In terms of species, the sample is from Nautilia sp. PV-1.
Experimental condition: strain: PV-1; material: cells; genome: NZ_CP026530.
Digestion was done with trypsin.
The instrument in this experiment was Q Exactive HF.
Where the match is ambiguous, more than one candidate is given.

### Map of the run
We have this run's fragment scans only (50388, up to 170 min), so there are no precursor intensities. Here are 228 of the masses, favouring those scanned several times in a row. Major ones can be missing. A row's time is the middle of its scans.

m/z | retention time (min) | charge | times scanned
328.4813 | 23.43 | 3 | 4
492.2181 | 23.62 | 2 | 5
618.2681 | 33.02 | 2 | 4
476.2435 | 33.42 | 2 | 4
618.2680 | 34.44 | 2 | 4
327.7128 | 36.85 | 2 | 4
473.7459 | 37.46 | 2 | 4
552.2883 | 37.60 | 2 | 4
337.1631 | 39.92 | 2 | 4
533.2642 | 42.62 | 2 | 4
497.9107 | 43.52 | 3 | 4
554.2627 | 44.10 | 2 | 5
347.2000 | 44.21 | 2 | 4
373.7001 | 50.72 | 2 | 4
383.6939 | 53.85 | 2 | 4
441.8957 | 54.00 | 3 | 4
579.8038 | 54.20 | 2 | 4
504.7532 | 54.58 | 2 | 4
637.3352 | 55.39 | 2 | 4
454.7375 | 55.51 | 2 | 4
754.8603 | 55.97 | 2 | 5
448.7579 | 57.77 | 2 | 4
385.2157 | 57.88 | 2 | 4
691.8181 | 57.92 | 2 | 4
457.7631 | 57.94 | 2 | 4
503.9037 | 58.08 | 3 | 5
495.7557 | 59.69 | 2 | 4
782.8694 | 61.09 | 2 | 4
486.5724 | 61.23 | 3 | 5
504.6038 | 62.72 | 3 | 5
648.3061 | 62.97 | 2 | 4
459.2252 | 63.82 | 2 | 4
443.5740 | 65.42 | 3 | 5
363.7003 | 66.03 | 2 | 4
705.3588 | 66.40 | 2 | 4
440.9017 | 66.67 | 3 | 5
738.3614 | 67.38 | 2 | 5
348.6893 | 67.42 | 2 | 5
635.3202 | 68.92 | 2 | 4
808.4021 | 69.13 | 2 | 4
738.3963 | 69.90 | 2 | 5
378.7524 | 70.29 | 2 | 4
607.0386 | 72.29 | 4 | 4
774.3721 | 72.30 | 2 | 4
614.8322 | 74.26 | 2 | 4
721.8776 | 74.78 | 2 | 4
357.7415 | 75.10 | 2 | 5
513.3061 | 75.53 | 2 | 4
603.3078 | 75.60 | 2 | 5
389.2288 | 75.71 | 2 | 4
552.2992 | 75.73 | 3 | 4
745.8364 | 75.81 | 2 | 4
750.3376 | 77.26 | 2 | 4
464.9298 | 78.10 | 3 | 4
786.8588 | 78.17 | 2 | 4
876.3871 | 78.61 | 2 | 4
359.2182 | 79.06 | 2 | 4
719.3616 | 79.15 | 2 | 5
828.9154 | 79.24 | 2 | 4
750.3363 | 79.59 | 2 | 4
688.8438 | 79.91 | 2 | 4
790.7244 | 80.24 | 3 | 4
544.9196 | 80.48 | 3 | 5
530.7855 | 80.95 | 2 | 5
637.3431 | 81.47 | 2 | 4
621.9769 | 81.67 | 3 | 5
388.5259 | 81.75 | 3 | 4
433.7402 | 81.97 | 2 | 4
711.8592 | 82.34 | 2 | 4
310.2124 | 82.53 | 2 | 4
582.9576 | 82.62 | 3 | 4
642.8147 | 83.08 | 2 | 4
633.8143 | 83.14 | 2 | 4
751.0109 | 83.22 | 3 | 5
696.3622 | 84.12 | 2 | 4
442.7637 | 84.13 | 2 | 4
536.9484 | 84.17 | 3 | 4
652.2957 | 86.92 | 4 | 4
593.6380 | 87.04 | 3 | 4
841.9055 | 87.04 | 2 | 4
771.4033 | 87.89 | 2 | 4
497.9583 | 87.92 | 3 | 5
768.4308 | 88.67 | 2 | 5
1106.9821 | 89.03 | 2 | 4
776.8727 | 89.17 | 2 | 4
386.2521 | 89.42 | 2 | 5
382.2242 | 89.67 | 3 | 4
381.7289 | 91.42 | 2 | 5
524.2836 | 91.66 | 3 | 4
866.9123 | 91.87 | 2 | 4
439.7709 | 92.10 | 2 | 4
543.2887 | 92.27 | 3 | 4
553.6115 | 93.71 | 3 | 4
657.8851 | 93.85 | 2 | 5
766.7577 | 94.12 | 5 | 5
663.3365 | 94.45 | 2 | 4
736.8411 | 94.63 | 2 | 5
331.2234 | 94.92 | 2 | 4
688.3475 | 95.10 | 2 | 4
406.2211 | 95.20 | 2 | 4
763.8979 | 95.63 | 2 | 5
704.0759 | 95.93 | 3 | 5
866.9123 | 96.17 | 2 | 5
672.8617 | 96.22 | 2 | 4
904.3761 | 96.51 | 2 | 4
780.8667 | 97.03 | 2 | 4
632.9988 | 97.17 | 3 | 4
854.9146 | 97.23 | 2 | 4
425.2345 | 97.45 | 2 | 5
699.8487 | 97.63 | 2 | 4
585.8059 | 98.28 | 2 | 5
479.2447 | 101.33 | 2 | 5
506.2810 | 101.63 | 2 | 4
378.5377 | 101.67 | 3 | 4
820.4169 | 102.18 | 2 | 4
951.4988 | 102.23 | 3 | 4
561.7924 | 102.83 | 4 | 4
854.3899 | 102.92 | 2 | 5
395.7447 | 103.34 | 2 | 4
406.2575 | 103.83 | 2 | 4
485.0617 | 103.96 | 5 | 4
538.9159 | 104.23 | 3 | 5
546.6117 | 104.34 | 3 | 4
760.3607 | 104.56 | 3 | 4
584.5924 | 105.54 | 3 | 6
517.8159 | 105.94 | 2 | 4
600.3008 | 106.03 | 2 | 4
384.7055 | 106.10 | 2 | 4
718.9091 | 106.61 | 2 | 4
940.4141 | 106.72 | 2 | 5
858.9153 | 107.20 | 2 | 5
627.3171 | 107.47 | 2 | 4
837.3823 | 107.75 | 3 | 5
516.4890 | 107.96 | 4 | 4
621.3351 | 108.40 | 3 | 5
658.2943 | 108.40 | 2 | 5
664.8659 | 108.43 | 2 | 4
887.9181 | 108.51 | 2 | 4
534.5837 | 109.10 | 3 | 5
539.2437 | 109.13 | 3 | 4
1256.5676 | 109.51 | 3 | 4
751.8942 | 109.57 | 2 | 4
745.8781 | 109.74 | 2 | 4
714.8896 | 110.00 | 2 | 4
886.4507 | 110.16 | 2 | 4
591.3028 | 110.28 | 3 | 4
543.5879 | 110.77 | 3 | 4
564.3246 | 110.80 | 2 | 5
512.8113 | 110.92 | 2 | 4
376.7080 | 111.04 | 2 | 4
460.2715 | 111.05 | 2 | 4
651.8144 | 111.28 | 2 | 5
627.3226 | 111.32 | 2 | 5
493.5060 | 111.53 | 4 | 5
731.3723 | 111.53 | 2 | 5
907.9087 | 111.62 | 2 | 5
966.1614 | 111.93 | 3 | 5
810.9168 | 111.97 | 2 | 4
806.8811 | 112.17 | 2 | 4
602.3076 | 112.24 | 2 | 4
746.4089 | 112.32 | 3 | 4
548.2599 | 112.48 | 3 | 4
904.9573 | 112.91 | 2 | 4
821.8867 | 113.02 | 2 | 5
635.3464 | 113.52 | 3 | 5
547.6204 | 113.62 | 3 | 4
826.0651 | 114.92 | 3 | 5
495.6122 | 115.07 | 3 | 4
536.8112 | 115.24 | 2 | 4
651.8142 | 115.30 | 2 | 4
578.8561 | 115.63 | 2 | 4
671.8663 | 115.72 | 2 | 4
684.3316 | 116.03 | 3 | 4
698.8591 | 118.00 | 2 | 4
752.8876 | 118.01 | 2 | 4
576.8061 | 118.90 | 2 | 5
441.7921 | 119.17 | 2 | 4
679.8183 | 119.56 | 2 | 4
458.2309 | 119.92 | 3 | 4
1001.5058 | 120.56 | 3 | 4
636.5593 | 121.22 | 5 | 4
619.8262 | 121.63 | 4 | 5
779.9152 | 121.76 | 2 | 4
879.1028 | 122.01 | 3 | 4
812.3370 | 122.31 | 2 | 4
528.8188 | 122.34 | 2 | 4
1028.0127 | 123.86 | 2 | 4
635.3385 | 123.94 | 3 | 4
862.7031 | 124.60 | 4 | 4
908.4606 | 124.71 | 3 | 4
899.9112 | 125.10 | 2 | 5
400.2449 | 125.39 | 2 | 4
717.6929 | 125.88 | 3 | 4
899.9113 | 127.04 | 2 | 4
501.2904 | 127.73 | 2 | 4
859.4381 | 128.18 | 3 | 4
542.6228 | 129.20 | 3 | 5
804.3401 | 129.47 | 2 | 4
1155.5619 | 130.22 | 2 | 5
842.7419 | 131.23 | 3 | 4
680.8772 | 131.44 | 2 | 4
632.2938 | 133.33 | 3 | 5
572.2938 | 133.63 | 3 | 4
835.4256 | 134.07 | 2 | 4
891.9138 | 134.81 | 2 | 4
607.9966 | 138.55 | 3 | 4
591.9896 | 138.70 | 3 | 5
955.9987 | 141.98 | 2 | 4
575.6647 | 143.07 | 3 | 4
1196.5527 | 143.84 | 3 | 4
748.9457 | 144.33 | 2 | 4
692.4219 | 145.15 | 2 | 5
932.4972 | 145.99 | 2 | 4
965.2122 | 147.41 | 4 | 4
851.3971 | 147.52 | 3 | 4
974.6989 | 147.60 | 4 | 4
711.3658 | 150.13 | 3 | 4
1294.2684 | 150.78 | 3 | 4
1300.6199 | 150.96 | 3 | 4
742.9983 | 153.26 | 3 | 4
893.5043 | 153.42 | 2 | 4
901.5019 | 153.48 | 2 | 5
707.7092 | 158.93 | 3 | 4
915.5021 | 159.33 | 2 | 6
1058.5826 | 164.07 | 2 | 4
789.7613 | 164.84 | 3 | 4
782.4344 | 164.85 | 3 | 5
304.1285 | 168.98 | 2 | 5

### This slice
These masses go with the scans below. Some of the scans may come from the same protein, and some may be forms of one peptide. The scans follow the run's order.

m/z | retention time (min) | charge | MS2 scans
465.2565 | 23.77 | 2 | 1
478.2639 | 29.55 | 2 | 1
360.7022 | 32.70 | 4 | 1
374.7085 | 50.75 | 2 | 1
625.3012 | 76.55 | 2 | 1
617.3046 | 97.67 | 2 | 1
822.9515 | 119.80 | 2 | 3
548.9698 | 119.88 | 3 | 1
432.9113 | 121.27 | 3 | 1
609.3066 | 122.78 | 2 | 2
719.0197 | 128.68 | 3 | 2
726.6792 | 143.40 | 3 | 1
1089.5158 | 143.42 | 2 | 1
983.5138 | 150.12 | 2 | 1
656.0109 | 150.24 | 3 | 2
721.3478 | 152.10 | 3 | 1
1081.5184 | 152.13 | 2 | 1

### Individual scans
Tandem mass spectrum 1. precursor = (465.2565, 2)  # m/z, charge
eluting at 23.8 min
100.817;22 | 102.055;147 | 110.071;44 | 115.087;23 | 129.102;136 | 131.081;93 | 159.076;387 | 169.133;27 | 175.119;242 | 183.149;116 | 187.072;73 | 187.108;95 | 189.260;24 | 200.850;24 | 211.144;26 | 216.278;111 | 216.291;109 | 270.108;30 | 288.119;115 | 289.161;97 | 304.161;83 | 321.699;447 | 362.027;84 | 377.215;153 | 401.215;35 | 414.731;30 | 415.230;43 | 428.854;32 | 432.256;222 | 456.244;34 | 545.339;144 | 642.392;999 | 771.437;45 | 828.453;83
Proposed peptide: TGEPIKER
Chance of being right: 99%
Peak annotations:
175.12,y1+ +R
304.16,y2+ +E
432.26,y3+ +K
545.34,y4+ +I
642.39,y5+ +P
321.70,y5++
771.44,y6+ +E
828.45,y7+ +G
414.73,y7++
159.08,b2+ +TG
288.12,b3+ +E
415.23,y3-NH3+
377.22,y6-H2O++
270.11,b3-H2O+
131.08,a2+
183.15,internal PI-CO
187.07,internal GE
211.14,internal PI
102.06,imm E

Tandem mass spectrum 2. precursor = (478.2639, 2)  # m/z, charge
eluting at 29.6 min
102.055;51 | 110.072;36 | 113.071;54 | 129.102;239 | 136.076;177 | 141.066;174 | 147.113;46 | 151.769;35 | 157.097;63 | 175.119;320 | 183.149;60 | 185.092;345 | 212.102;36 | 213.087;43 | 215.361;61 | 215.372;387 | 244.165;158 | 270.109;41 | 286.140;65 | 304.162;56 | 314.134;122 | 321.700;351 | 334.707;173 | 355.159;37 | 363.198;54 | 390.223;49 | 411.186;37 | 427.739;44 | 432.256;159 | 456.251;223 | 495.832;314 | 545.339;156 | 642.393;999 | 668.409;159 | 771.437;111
Against scan 1, this peptide measures about 26.01 Da heavier. Shared peaks include that scan's y1+, y2+, y3+, y4+, y5+, y5++ and y6+. Moved by the same mass: that scan's b2+ to 185.09, b3+ to 314.13.
Proposed peptide: (+26.02)-TGEPIKER
Chance of being right: 60%
Alternative assignments: another sequence or form, 40%
Peak annotations:
175.12,y1+ +R
304.16,y2+ +E
432.26,y3+ +K
545.34,y4+ +I
642.39,y5+ +P
321.70,y5++
771.44,y6+ +E
185.09,b2+ +(+26.02)-TG
314.13,b3+ +E
411.19,b4+ +P
157.10,a2+
286.14,a3+
102.06,imm E

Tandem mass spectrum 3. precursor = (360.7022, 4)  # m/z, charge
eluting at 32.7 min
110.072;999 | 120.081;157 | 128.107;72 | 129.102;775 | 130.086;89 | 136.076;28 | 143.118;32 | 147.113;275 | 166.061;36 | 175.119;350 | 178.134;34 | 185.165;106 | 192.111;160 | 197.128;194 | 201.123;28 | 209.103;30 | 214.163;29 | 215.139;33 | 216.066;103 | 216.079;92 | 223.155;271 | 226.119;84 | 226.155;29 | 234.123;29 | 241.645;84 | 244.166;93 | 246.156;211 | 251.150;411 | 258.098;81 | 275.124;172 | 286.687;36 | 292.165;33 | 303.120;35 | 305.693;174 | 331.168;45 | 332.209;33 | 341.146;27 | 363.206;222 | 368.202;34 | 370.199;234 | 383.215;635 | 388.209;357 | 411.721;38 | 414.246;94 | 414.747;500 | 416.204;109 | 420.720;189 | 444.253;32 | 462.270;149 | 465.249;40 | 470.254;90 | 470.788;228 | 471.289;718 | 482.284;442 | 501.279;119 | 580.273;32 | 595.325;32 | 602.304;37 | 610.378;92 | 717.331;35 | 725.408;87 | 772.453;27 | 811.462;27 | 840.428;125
Proposed peptide: LHHLVDDKVHAR
Chance of being right: 99%
Peak annotations:
175.12,y1+ +R
246.16,y2+ +A
383.22,y3+ +H
192.11,y3++
482.28,y4+ +V
241.65,y4++
610.38,y5+ +K
305.69,y5++
725.41,y6+ +D
363.21,y6++
840.43,y7+ +D
420.72,y7++
470.25,y8++ +V
595.33,y10++ +HL
251.15,b2+ +LH
388.21,b3+ +H
370.20,b3-H2O+
223.16,a2+
209.10,internal HA
275.12,internal HH
465.25,internal HLVD
110.07,imm H

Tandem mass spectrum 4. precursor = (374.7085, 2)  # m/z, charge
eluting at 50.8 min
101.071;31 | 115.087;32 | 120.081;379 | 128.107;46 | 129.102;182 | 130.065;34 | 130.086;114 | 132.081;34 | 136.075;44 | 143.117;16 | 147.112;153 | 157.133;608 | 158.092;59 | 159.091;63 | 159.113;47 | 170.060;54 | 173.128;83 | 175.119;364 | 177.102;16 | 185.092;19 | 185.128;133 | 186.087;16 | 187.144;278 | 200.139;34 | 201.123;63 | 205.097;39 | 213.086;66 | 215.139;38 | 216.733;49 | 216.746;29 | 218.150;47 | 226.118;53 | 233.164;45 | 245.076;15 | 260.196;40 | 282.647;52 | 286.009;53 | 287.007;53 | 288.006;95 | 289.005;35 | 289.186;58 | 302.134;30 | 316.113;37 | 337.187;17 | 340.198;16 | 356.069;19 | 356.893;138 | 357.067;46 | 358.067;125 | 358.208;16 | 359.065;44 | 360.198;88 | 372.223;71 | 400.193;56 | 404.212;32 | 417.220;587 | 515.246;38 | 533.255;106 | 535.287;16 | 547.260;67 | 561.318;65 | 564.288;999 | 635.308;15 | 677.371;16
Proposed peptide: ALFGGQR
Chance of being right: 95%
Peak annotations:
175.12,y1+ +R
360.20,y3+ +GQ
417.22,y4+ +G
564.29,y5+ +F
282.65,y5++
677.37,y6+ +L
185.13,b2+ +AL
158.09,y1-NH3+
400.19,y4-NH3+
547.26,y5-NH3+
157.13,a2+
177.10,internal FG-CO
186.09,internal GQ
205.10,internal FG
101.07,imm Q
120.08,imm F

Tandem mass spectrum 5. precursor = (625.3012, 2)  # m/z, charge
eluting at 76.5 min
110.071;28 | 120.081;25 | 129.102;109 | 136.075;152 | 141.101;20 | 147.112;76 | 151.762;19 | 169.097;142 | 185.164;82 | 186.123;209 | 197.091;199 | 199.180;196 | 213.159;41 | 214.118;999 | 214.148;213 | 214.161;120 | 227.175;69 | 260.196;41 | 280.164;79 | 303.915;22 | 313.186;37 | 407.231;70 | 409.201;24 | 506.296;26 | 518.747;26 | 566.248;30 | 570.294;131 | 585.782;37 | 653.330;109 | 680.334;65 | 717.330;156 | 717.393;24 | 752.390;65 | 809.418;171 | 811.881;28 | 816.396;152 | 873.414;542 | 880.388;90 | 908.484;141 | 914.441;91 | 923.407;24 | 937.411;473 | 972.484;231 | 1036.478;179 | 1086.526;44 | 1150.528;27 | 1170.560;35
Proposed peptide: VNVGYM(+15.99)YM(+15.99)LK
Chance of being right: 99%
Peak annotations:
147.11,y1+ +K
260.20,y2+ +L
407.23,y3+ +M(+15.99)
570.29,y4+ +Y
717.33,y5+ +M(+15.99)
880.39,y6+ +Y
937.41,y7+ +G
1036.48,y8+ +V
518.75,y8++
1150.53,y9+ +N
214.12,b2+ +VN
313.19,b3+ +V
129.10,y1-H2O+
506.30,y4-CH4SO+
653.33,y5-CH4SO+
816.40,y6-CH4SO+
873.41,y7-CH4SO+
972.48,y8-CH4SO+
1086.53,y9-CH4SO+
197.09,b2-NH3+
186.12,a2+
136.08,imm Y

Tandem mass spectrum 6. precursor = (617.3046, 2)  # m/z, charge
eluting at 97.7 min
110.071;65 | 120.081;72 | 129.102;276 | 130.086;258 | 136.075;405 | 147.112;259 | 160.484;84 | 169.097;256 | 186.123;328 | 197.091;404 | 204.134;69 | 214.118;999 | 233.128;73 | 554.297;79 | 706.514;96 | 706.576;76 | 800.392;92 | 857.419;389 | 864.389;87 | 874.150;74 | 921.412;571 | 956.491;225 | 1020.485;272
Relative to scan 5, this peptide measures about 15.99 Da lighter. Shared peaks include scan 5's b2+ and y1+. Shifted by that mass: scan 5's y4+ to 554.30, y6+ to 864.39, y7+ to 921.41, y8+ to 1020.49.
Proposed peptide: VNVGYM(+15.99)YMLK
Chance of being right: 95%
Peak annotations:
147.11,y1+ +K
554.30,y4+ +YML
864.39,y6+ +YM(+15.99)
921.41,y7+ +G
1020.49,y8+ +V
214.12,b2+ +VN
129.10,y1-H2O+
130.09,y1-NH3+
800.39,y6-CH4SO+
857.42,y7-CH4SO+
956.49,y8-CH4SO+
197.09,b2-NH3+
186.12,a2+
136.08,imm Y

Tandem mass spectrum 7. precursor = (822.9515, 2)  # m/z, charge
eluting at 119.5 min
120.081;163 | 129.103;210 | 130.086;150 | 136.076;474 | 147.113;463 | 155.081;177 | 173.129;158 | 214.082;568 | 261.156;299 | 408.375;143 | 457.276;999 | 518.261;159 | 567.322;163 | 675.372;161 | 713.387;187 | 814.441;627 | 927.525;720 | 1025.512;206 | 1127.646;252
Proposed peptide: SIGPYSLITQQPVGGK
Chance of being right: 90%
Peak annotations:
147.11,y1+ +K
261.16,y3+ +GG
457.28,y5+ +PV
713.39,y7+ +QQ
814.44,y8+ +T
927.53,y9+ +I
1127.65,y11+ +SL
518.26,b5+
129.10,y1-H2O+
130.09,y1-NH3+
173.13,a2+
155.08,internal GP
675.37,internal PYSLIT
136.08,imm Y

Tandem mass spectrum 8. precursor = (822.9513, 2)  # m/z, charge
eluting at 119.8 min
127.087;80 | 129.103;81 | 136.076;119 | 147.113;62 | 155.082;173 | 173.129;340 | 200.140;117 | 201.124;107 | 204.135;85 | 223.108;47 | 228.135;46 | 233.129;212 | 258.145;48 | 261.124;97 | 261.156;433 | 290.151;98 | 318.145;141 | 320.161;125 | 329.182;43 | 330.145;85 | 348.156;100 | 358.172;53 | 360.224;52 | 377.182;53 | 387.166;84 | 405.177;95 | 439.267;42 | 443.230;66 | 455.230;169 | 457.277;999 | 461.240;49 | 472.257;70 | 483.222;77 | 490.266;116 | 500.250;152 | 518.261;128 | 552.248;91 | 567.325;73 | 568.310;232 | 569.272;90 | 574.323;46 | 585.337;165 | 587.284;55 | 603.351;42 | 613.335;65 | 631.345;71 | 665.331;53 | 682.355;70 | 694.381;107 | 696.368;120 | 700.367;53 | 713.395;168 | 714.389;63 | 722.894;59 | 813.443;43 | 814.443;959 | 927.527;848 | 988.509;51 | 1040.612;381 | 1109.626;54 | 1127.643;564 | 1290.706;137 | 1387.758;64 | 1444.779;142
The same precursor as scan 7 and at about the same time. Shared peaks include scan 7's b5+, y1+, y3+, y5+, y7+, y8+, y9+ and y11+.
Proposed peptide: SIGPYSLITQQPVGGK
Chance of being right: 99%
Peak annotations:
147.11,y1+ +K
204.14,y2+ +G
261.16,y3+ +G
360.22,y4+ +V
457.28,y5+ +P
585.34,y6+ +Q
713.40,y7+ +Q
814.44,y8+ +T
927.53,y9+ +I
1040.61,y10+ +L
1127.64,y11+ +S
1290.71,y12+ +Y
1387.76,y13+ +P
694.38,y13++
1444.78,y14+ +G
722.89,y14++
201.12,b2+ +SI
258.15,b3+ +G
518.26,b5+ +PY
129.10,y1-H2O+
568.31,y6-NH3+
696.37,y7-NH3+
1109.63,y11-H2O+
500.25,b5-H2O+
587.28,b6-H2O+
700.37,b7-H2O+
173.13,a2+
490.27,a5+
127.09,internal GP-CO
155.08,internal GP
233.13,internal PY-CO
261.12,internal PY
318.15,internal GPY
330.15,internal PYS-H2O
348.16,internal PYS
358.17,internal TQQ
405.18,internal GPYS
461.24,internal PYSL
574.32,internal PYSLI
136.08,imm Y

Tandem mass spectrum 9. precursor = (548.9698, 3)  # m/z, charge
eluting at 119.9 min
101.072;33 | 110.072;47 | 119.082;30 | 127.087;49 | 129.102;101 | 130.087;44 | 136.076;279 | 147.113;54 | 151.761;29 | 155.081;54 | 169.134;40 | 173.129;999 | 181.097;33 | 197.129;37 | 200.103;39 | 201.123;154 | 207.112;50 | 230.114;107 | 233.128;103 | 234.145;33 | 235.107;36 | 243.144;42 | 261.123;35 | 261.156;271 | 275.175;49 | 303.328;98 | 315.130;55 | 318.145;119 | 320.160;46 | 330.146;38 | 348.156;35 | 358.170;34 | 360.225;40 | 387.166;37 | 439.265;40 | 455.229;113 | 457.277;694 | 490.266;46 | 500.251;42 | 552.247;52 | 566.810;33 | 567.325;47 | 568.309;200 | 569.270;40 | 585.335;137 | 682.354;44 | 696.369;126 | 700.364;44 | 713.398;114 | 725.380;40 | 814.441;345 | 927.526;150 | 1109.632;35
The same neutral mass as scan 8, at another charge and at about the same time. Shared peaks include that scan's y1+, y3+, y4+, y5+, y6+, y7+, y8+ and y9+.
Proposed peptide: SIGPYSLITQQPVGGK
Chance of being right: 99%
Peak annotations:
147.11,y1+ +K
261.16,y3+ +GG
360.23,y4+ +V
457.28,y5+ +P
585.34,y6+ +Q
713.40,y7+ +Q
814.44,y8+ +T
927.53,y9+ +I
201.12,b2+ +SI
129.10,y1-H2O+
130.09,y1-NH3+
243.14,y3-H2O+
568.31,y6-NH3+
696.37,y7-NH3+
1109.63,y11-H2O+
500.25,b5-H2O+
700.36,b7-H2O+
173.13,a2+
127.09,internal GP-CO
155.08,internal GP
169.13,internal PV-CO
197.13,internal PV
230.11,internal TQ
233.13,internal PY-CO
261.12,internal PY
318.15,internal GPY
330.15,internal PYS-H2O
348.16,internal PYS
358.17,internal TQQ
455.23,internal TQQP
101.07,imm Q
136.08,imm Y

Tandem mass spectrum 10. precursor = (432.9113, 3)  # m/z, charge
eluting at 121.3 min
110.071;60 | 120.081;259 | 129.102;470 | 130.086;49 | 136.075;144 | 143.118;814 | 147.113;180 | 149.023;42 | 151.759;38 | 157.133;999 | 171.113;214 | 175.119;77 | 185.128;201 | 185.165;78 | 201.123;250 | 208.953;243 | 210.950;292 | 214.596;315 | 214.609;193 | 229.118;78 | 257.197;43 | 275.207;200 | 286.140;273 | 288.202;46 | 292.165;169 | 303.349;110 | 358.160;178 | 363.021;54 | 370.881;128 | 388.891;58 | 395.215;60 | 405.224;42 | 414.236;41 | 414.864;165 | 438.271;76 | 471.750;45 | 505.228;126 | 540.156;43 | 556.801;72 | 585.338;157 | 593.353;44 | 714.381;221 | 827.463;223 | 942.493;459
Proposed peptide: ALGLDLEFYKK
Chance of being right: 99%
Peak annotations:
147.11,y1+ +K
275.21,y2+ +K
438.27,y3+ +Y
585.34,y4+ +F
714.38,y5+ +E
827.46,y6+ +L
414.24,y6++
942.49,y7+ +D
471.75,y7++
556.80,y9++ +GL
185.13,b2+ +AL
129.10,y1-H2O+
130.09,y1-NH3+
257.20,y2-H2O+
157.13,a2+
143.12,internal LG-CO
171.11,internal LG
201.12,internal LD-CO
229.12,internal LD
286.14,internal GLD
292.17,internal YK
358.16,internal DLE
505.23,internal DLEF
120.08,imm F
136.08,imm Y

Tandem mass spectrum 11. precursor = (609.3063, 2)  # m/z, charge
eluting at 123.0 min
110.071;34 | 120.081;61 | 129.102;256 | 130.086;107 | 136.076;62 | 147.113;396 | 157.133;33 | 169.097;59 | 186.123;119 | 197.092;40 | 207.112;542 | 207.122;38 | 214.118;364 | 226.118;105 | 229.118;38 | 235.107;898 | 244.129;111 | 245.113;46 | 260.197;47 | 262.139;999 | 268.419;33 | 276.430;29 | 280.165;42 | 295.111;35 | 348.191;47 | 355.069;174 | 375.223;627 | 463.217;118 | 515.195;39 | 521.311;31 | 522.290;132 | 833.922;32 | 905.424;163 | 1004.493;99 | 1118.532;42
Against scan 6, the neutral mass is about 16.00 Da lighter. The peaks in common include scan 6's b2+ and y1+. Moved by the same mass: that scan's y7+ to 905.42, y8+ to 1004.49.
Proposed peptide: VNVGYMYMLK
Chance of being right: 99%
Peak annotations:
147.11,y1+ +K
260.20,y2+ +L
905.42,y7+
1004.49,y8+ +V
1118.53,y9+ +N
214.12,b2+ +VN
129.10,y1-H2O+
130.09,y1-NH3+
197.09,b2-NH3+
186.12,a2+
515.20,internal GYMY
136.08,imm Y

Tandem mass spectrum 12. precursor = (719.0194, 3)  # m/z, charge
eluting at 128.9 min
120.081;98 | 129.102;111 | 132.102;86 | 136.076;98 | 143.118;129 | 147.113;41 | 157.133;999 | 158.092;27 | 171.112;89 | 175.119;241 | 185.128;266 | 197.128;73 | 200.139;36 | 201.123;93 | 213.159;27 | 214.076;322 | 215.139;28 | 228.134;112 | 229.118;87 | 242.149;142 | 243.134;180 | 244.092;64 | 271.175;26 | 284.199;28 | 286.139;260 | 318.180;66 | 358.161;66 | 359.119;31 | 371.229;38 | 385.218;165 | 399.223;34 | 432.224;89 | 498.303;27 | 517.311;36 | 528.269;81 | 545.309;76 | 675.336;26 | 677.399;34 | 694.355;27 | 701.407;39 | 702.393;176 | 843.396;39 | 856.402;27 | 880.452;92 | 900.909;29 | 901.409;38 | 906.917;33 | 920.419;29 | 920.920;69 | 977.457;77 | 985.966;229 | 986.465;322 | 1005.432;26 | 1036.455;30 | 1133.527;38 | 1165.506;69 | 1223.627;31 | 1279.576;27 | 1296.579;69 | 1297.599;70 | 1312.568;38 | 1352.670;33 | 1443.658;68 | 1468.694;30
Compared with scan 10, the neutral mass is about 858.32 Da heavier. Recurring here: scan 10's b2+. Moved by the same mass, divided by the ion's charge: that scan's y1+ to 1005.43 (y8+ here), y2+ to 1133.53 (y9+ here), y3+ to 1296.58 (y10+ here), y4+ to 1443.66 (y11+ here), y6++ to 843.40 (y13++ here).
Proposed peptide: ALGLDLEFYKKEEDNEEI
Chance of being right: 98%
Peak annotations:
132.10,y1+ +I
1005.43,y8+
1133.53,y9+ +K
1296.58,y10+ +Y
1443.66,y11+ +F
843.40,y13++ +LE
900.91,y14++ +D
985.97,y16++ +GL
185.13,b2+ +AL
242.15,b3+ +G
243.13,y2-H2O+
977.46,y16-NH3++
157.13,a2+
286.14,internal GLD
358.16,internal DLE
359.12,internal EDN
399.22,internal LGLD
120.08,imm F
136.08,imm Y
901.41,y14++ isotope
986.47,y16++ isotope

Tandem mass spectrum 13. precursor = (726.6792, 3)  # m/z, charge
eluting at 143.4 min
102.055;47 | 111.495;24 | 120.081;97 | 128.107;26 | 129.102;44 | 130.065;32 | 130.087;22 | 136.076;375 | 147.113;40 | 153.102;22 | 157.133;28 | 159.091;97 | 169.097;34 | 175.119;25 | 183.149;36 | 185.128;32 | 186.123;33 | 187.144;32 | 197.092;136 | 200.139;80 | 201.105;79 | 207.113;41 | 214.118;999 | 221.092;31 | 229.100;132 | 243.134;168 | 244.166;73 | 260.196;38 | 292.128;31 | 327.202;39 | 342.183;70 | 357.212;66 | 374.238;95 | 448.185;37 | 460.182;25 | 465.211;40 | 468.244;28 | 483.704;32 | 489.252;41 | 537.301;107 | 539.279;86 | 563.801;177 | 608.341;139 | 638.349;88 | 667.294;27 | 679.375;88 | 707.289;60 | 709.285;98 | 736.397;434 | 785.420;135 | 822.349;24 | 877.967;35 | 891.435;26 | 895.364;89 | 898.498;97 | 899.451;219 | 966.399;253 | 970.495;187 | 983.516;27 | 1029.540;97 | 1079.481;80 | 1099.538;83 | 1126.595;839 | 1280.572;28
Proposed peptide: FGEM(+15.99)EVWALEAYGAAYNLK
Chance of being right: 99%
Peak annotations:
147.11,y1+ +K
260.20,y2+ +L
374.24,y3+ +N
537.30,y4+ +Y
608.34,y5+ +A
679.38,y6+ +A
736.40,y7+ +G
899.45,y8+ +Y
970.50,y9+ +A
1099.54,y10+ +E
709.29,b6+
895.36,b7+ +W
966.40,b8+ +A
1079.48,b9+ +L
129.10,y1-H2O+
130.09,y1-NH3+
357.21,y3-NH3+
292.13,internal AYG
102.06,imm E
120.08,imm F
136.08,imm Y
159.09,imm W

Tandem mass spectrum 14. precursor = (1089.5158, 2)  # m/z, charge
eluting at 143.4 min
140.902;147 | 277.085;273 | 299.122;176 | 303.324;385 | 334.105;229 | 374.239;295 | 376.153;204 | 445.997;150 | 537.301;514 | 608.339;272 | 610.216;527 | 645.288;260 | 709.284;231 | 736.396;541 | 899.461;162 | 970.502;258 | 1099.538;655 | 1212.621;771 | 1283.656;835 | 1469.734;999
Same neutral mass as scan 13, at another charge and at about the same time. The peaks in common include scan 13's b6+, y3+, y4+, y5+, y7+, y8+, y9+ and y10+.
Proposed peptide: FGEM(+15.99)EVWALEAYGAAYNLK
Chance of being right: 99%
Peak annotations:
374.24,y3+ +NLK
537.30,y4+ +Y
608.34,y5+ +A
736.40,y7+ +GA
899.46,y8+ +Y
970.50,y9+ +A
1099.54,y10+ +E
1212.62,y11+ +L
1283.66,y12+ +A
1469.73,y13+ +W
610.22,b5+
709.28,b6+ +V
645.29,b6-CH4SO+
277.09,internal EM(+15.99)
334.11,internal GEM(+15.99)
376.15,internal M(+15.99)EV

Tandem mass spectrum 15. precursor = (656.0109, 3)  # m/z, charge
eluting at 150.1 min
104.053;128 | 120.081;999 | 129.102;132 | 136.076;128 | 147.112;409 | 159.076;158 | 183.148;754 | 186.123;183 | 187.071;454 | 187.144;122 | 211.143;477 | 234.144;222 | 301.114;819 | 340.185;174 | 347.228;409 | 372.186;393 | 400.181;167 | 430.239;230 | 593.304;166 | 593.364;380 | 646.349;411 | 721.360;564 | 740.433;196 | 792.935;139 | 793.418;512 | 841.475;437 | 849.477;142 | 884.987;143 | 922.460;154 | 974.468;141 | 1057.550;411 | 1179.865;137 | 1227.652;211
Proposed peptide: GENVPIEGLSETFFVLSK
Chance of being right: 99%
Peak annotations:
147.11,y1+ +K
234.14,y2+ +S
347.23,y3+ +L
593.36,y5+ +FV
740.43,y6+ +F
841.48,y7+ +T
1057.55,y9+ +SE
1227.65,y11+ +GL
187.07,b2+ +GE
301.11,b3+ +N
400.18,b4+ +V
129.10,y1-H2O+
159.08,a2+
372.19,a4+
183.15,internal PI-CO
211.14,internal PI
340.19,internal PIE
120.08,imm F

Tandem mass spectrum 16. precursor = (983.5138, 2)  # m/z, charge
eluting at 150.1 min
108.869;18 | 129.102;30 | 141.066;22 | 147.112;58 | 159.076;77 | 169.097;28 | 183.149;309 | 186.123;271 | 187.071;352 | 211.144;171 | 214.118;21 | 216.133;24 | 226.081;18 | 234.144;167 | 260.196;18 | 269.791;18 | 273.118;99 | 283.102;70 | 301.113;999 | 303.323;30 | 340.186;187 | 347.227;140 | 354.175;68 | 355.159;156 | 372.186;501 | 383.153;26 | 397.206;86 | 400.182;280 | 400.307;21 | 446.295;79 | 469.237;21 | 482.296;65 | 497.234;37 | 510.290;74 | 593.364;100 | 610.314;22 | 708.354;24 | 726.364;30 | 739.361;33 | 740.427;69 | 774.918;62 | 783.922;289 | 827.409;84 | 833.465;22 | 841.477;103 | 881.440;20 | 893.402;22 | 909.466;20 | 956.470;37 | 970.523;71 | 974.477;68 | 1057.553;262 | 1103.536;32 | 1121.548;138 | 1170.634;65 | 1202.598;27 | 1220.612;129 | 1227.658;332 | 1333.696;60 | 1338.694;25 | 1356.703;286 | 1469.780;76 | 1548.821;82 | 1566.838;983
Same neutral mass as scan 15, in a different charge state and at about the same time. Recurring here: that scan's y1+, y2+, y3+, y5+, y6+, y7+, y9+ and y11+.
Proposed peptide: GENVPIEGLSETFFVLSK
Chance of being right: 99%
Peak annotations:
147.11,y1+ +K
234.14,y2+ +S
347.23,y3+ +L
446.30,y4+ +V
593.36,y5+ +F
740.43,y6+ +F
841.48,y7+ +T
970.52,y8+ +E
1057.55,y9+ +S
1170.63,y10+ +L
1227.66,y11+ +G
1356.70,y12+ +E
1469.78,y13+ +I
1566.84,y14+ +P
783.92,y14++
187.07,b2+ +GE
301.11,b3+ +N
400.18,b4+ +V
497.23,b5+ +P
610.31,b6+ +I
739.36,b7+ +E
909.47,b9+ +GL
129.10,y1-H2O+
216.13,y2-H2O+
1338.69,y12-H2O+
1548.82,y14-H2O+
774.92,y14-H2O++
283.10,b3-H2O+
383.15,b4-NH3+
159.08,a2+
273.12,a3+
372.19,a4+
469.24,a5+
183.15,internal PI-CO
186.12,internal NV-CO
211.14,internal PI
214.12,internal NV
340.19,internal PIE
397.21,internal PIEG
510.29,internal PIEGL

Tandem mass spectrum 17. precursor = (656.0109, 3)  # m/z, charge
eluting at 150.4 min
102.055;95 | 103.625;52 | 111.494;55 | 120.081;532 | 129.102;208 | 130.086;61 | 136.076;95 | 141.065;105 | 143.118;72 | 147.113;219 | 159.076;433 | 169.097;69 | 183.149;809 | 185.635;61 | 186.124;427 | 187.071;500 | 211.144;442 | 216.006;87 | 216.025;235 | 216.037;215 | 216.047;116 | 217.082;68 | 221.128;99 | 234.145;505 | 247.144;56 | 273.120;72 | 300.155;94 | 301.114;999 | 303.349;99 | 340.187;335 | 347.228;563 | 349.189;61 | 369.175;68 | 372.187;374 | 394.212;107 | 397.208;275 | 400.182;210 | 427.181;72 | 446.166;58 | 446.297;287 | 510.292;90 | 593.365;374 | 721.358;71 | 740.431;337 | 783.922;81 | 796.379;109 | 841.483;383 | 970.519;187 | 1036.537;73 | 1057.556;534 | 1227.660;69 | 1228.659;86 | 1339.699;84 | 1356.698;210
The same precursor as scan 15 and at about the same time. The peaks in common include scan 15's y1+, y2+, y3+, y5+, y6+, y7+, y9+ and y11+.
Proposed peptide: GENVPIEGLSETFFVLSK
Chance of being right: 99%
Peak annotations:
147.11,y1+ +K
234.15,y2+ +S
347.23,y3+ +L
446.30,y4+ +V
593.37,y5+ +F
740.43,y6+ +F
841.48,y7+ +T
970.52,y8+ +E
1057.56,y9+ +S
1227.66,y11+ +GL
1356.70,y12+ +E
783.92,y14++ +PI
187.07,b2+ +GE
301.11,b3+ +N
400.18,b4+ +V
796.38,b8+
129.10,y1-H2O+
130.09,y1-NH3+
721.36,b7-H2O+
159.08,a2+
273.12,a3+
372.19,a4+
183.15,internal PI-CO
211.14,internal PI
217.08,internal SE
247.14,internal FV
300.16,internal IEG
340.19,internal PIE
394.21,internal FFV
397.21,internal PIEG
510.29,internal PIEGL
102.06,imm E
120.08,imm F
1228.66,y11+ isotope

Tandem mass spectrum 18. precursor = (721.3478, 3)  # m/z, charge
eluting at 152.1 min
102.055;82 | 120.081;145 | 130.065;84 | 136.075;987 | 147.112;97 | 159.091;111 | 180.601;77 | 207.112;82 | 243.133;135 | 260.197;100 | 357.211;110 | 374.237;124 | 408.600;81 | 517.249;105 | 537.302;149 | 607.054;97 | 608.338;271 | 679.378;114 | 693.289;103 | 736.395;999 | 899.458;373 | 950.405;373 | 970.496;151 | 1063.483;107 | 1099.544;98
Relative to scan 13, the neutral mass is about 15.99 Da lighter. Recurring here: scan 13's y3+, y4+, y5+, y6+, y7+, y8+, y9+ and y10+. Moved by the same mass: that scan's b6+ to 693.29, b8+ to 950.41, b9+ to 1063.48.
Proposed peptide: FGEMEVWALEAYGAAYNLK
Chance of being right: 99%
Peak annotations:
147.11,y1+ +K
260.20,y2+ +L
374.24,y3+ +N
537.30,y4+ +Y
608.34,y5+ +A
679.38,y6+ +A
736.40,y7+ +G
899.46,y8+ +Y
970.50,y9+ +A
1099.54,y10+ +E
693.29,b6+
950.41,b8+ +WA
1063.48,b9+ +L
357.21,y3-NH3+
243.13,internal LE
102.06,imm E
120.08,imm F
136.08,imm Y
159.09,imm W

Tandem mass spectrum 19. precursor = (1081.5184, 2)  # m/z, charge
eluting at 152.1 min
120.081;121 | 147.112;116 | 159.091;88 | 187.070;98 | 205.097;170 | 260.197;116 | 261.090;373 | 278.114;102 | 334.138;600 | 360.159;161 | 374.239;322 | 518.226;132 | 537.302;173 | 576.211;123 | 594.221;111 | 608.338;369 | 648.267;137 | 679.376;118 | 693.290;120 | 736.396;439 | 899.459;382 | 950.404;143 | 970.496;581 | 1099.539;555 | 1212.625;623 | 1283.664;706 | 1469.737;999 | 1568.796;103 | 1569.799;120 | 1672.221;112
Same neutral mass as scan 18, in a different charge state and at about the same time. Recurring here: that scan's y3+, y4+, y5+, y6+, y7+, y8+, y9+ and y10+.
Proposed peptide: FGEMEVWALEAYGAAYNLK
Chance of being right: 99%
Peak annotations:
147.11,y1+ +K
260.20,y2+ +L
374.24,y3+ +N
537.30,y4+ +Y
608.34,y5+ +A
679.38,y6+ +A
736.40,y7+ +G
899.46,y8+ +Y
970.50,y9+ +A
1099.54,y10+ +E
1212.63,y11+ +L
1283.66,y12+ +A
1469.74,y13+ +W
1568.80,y14+ +V
205.10,b2+ +FG
334.14,b3+ +E
594.22,b5+ +ME
693.29,b6+ +V
950.40,b8+ +WA
576.21,b5-H2O+
187.07,internal GE
261.09,internal EM
278.11,internal YN
360.16,internal MEV
120.08,imm F
159.09,imm W
1569.80,y14+ isotope

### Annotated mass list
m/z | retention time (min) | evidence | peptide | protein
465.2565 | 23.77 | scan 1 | TGEPIKER | rpoB
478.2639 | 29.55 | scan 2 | (+26.02)-TGEPIKER (uncertain) | rpoB, if the peptide is right
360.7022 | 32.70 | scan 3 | LHHLVDDKVHAR | rpoB
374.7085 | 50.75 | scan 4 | ALFGGQR | rpoB
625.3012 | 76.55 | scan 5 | VNVGYM(+15.99)YM(+15.99)LK | rpoB
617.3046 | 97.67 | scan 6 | VNVGYM(+15.99)YMLK | rpoB
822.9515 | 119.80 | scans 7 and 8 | SIGPYSLITQQPVGGK | rpoB
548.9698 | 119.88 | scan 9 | SIGPYSLITQQPVGGK | rpoB
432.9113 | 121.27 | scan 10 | ALGLDLEFYKK | rpoB
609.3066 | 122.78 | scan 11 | VNVGYMYMLK | rpoB
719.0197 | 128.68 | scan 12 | ALGLDLEFYKKEEDNEEI | rpoB
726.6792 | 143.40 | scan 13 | FGEM(+15.99)EVWALEAYGAAYNLK | rpoB
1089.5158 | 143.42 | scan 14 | FGEM(+15.99)EVWALEAYGAAYNLK | rpoB
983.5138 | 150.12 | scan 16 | GENVPIEGLSETFFVLSK | rpoB
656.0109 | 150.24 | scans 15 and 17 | GENVPIEGLSETFFVLSK | rpoB
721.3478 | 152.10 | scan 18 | FGEMEVWALEAYGAAYNLK | rpoB
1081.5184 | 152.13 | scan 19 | FGEMEVWALEAYGAAYNLK | rpoB

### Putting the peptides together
- Scans 1, 3, 4, 5, 6, 7, 8, 9, 10, 11, 12, 13, 14, 15, 16, 17, 18 and 19: 9 peptides of DNA-directed RNA polymerase subunit beta (rpoB, B9L7J6, Nautilia profundicola). These scans cover residues 1247-1318, 1341-1358 and 1362-1379 of its 1379 residues. Scan 2 may belong here too.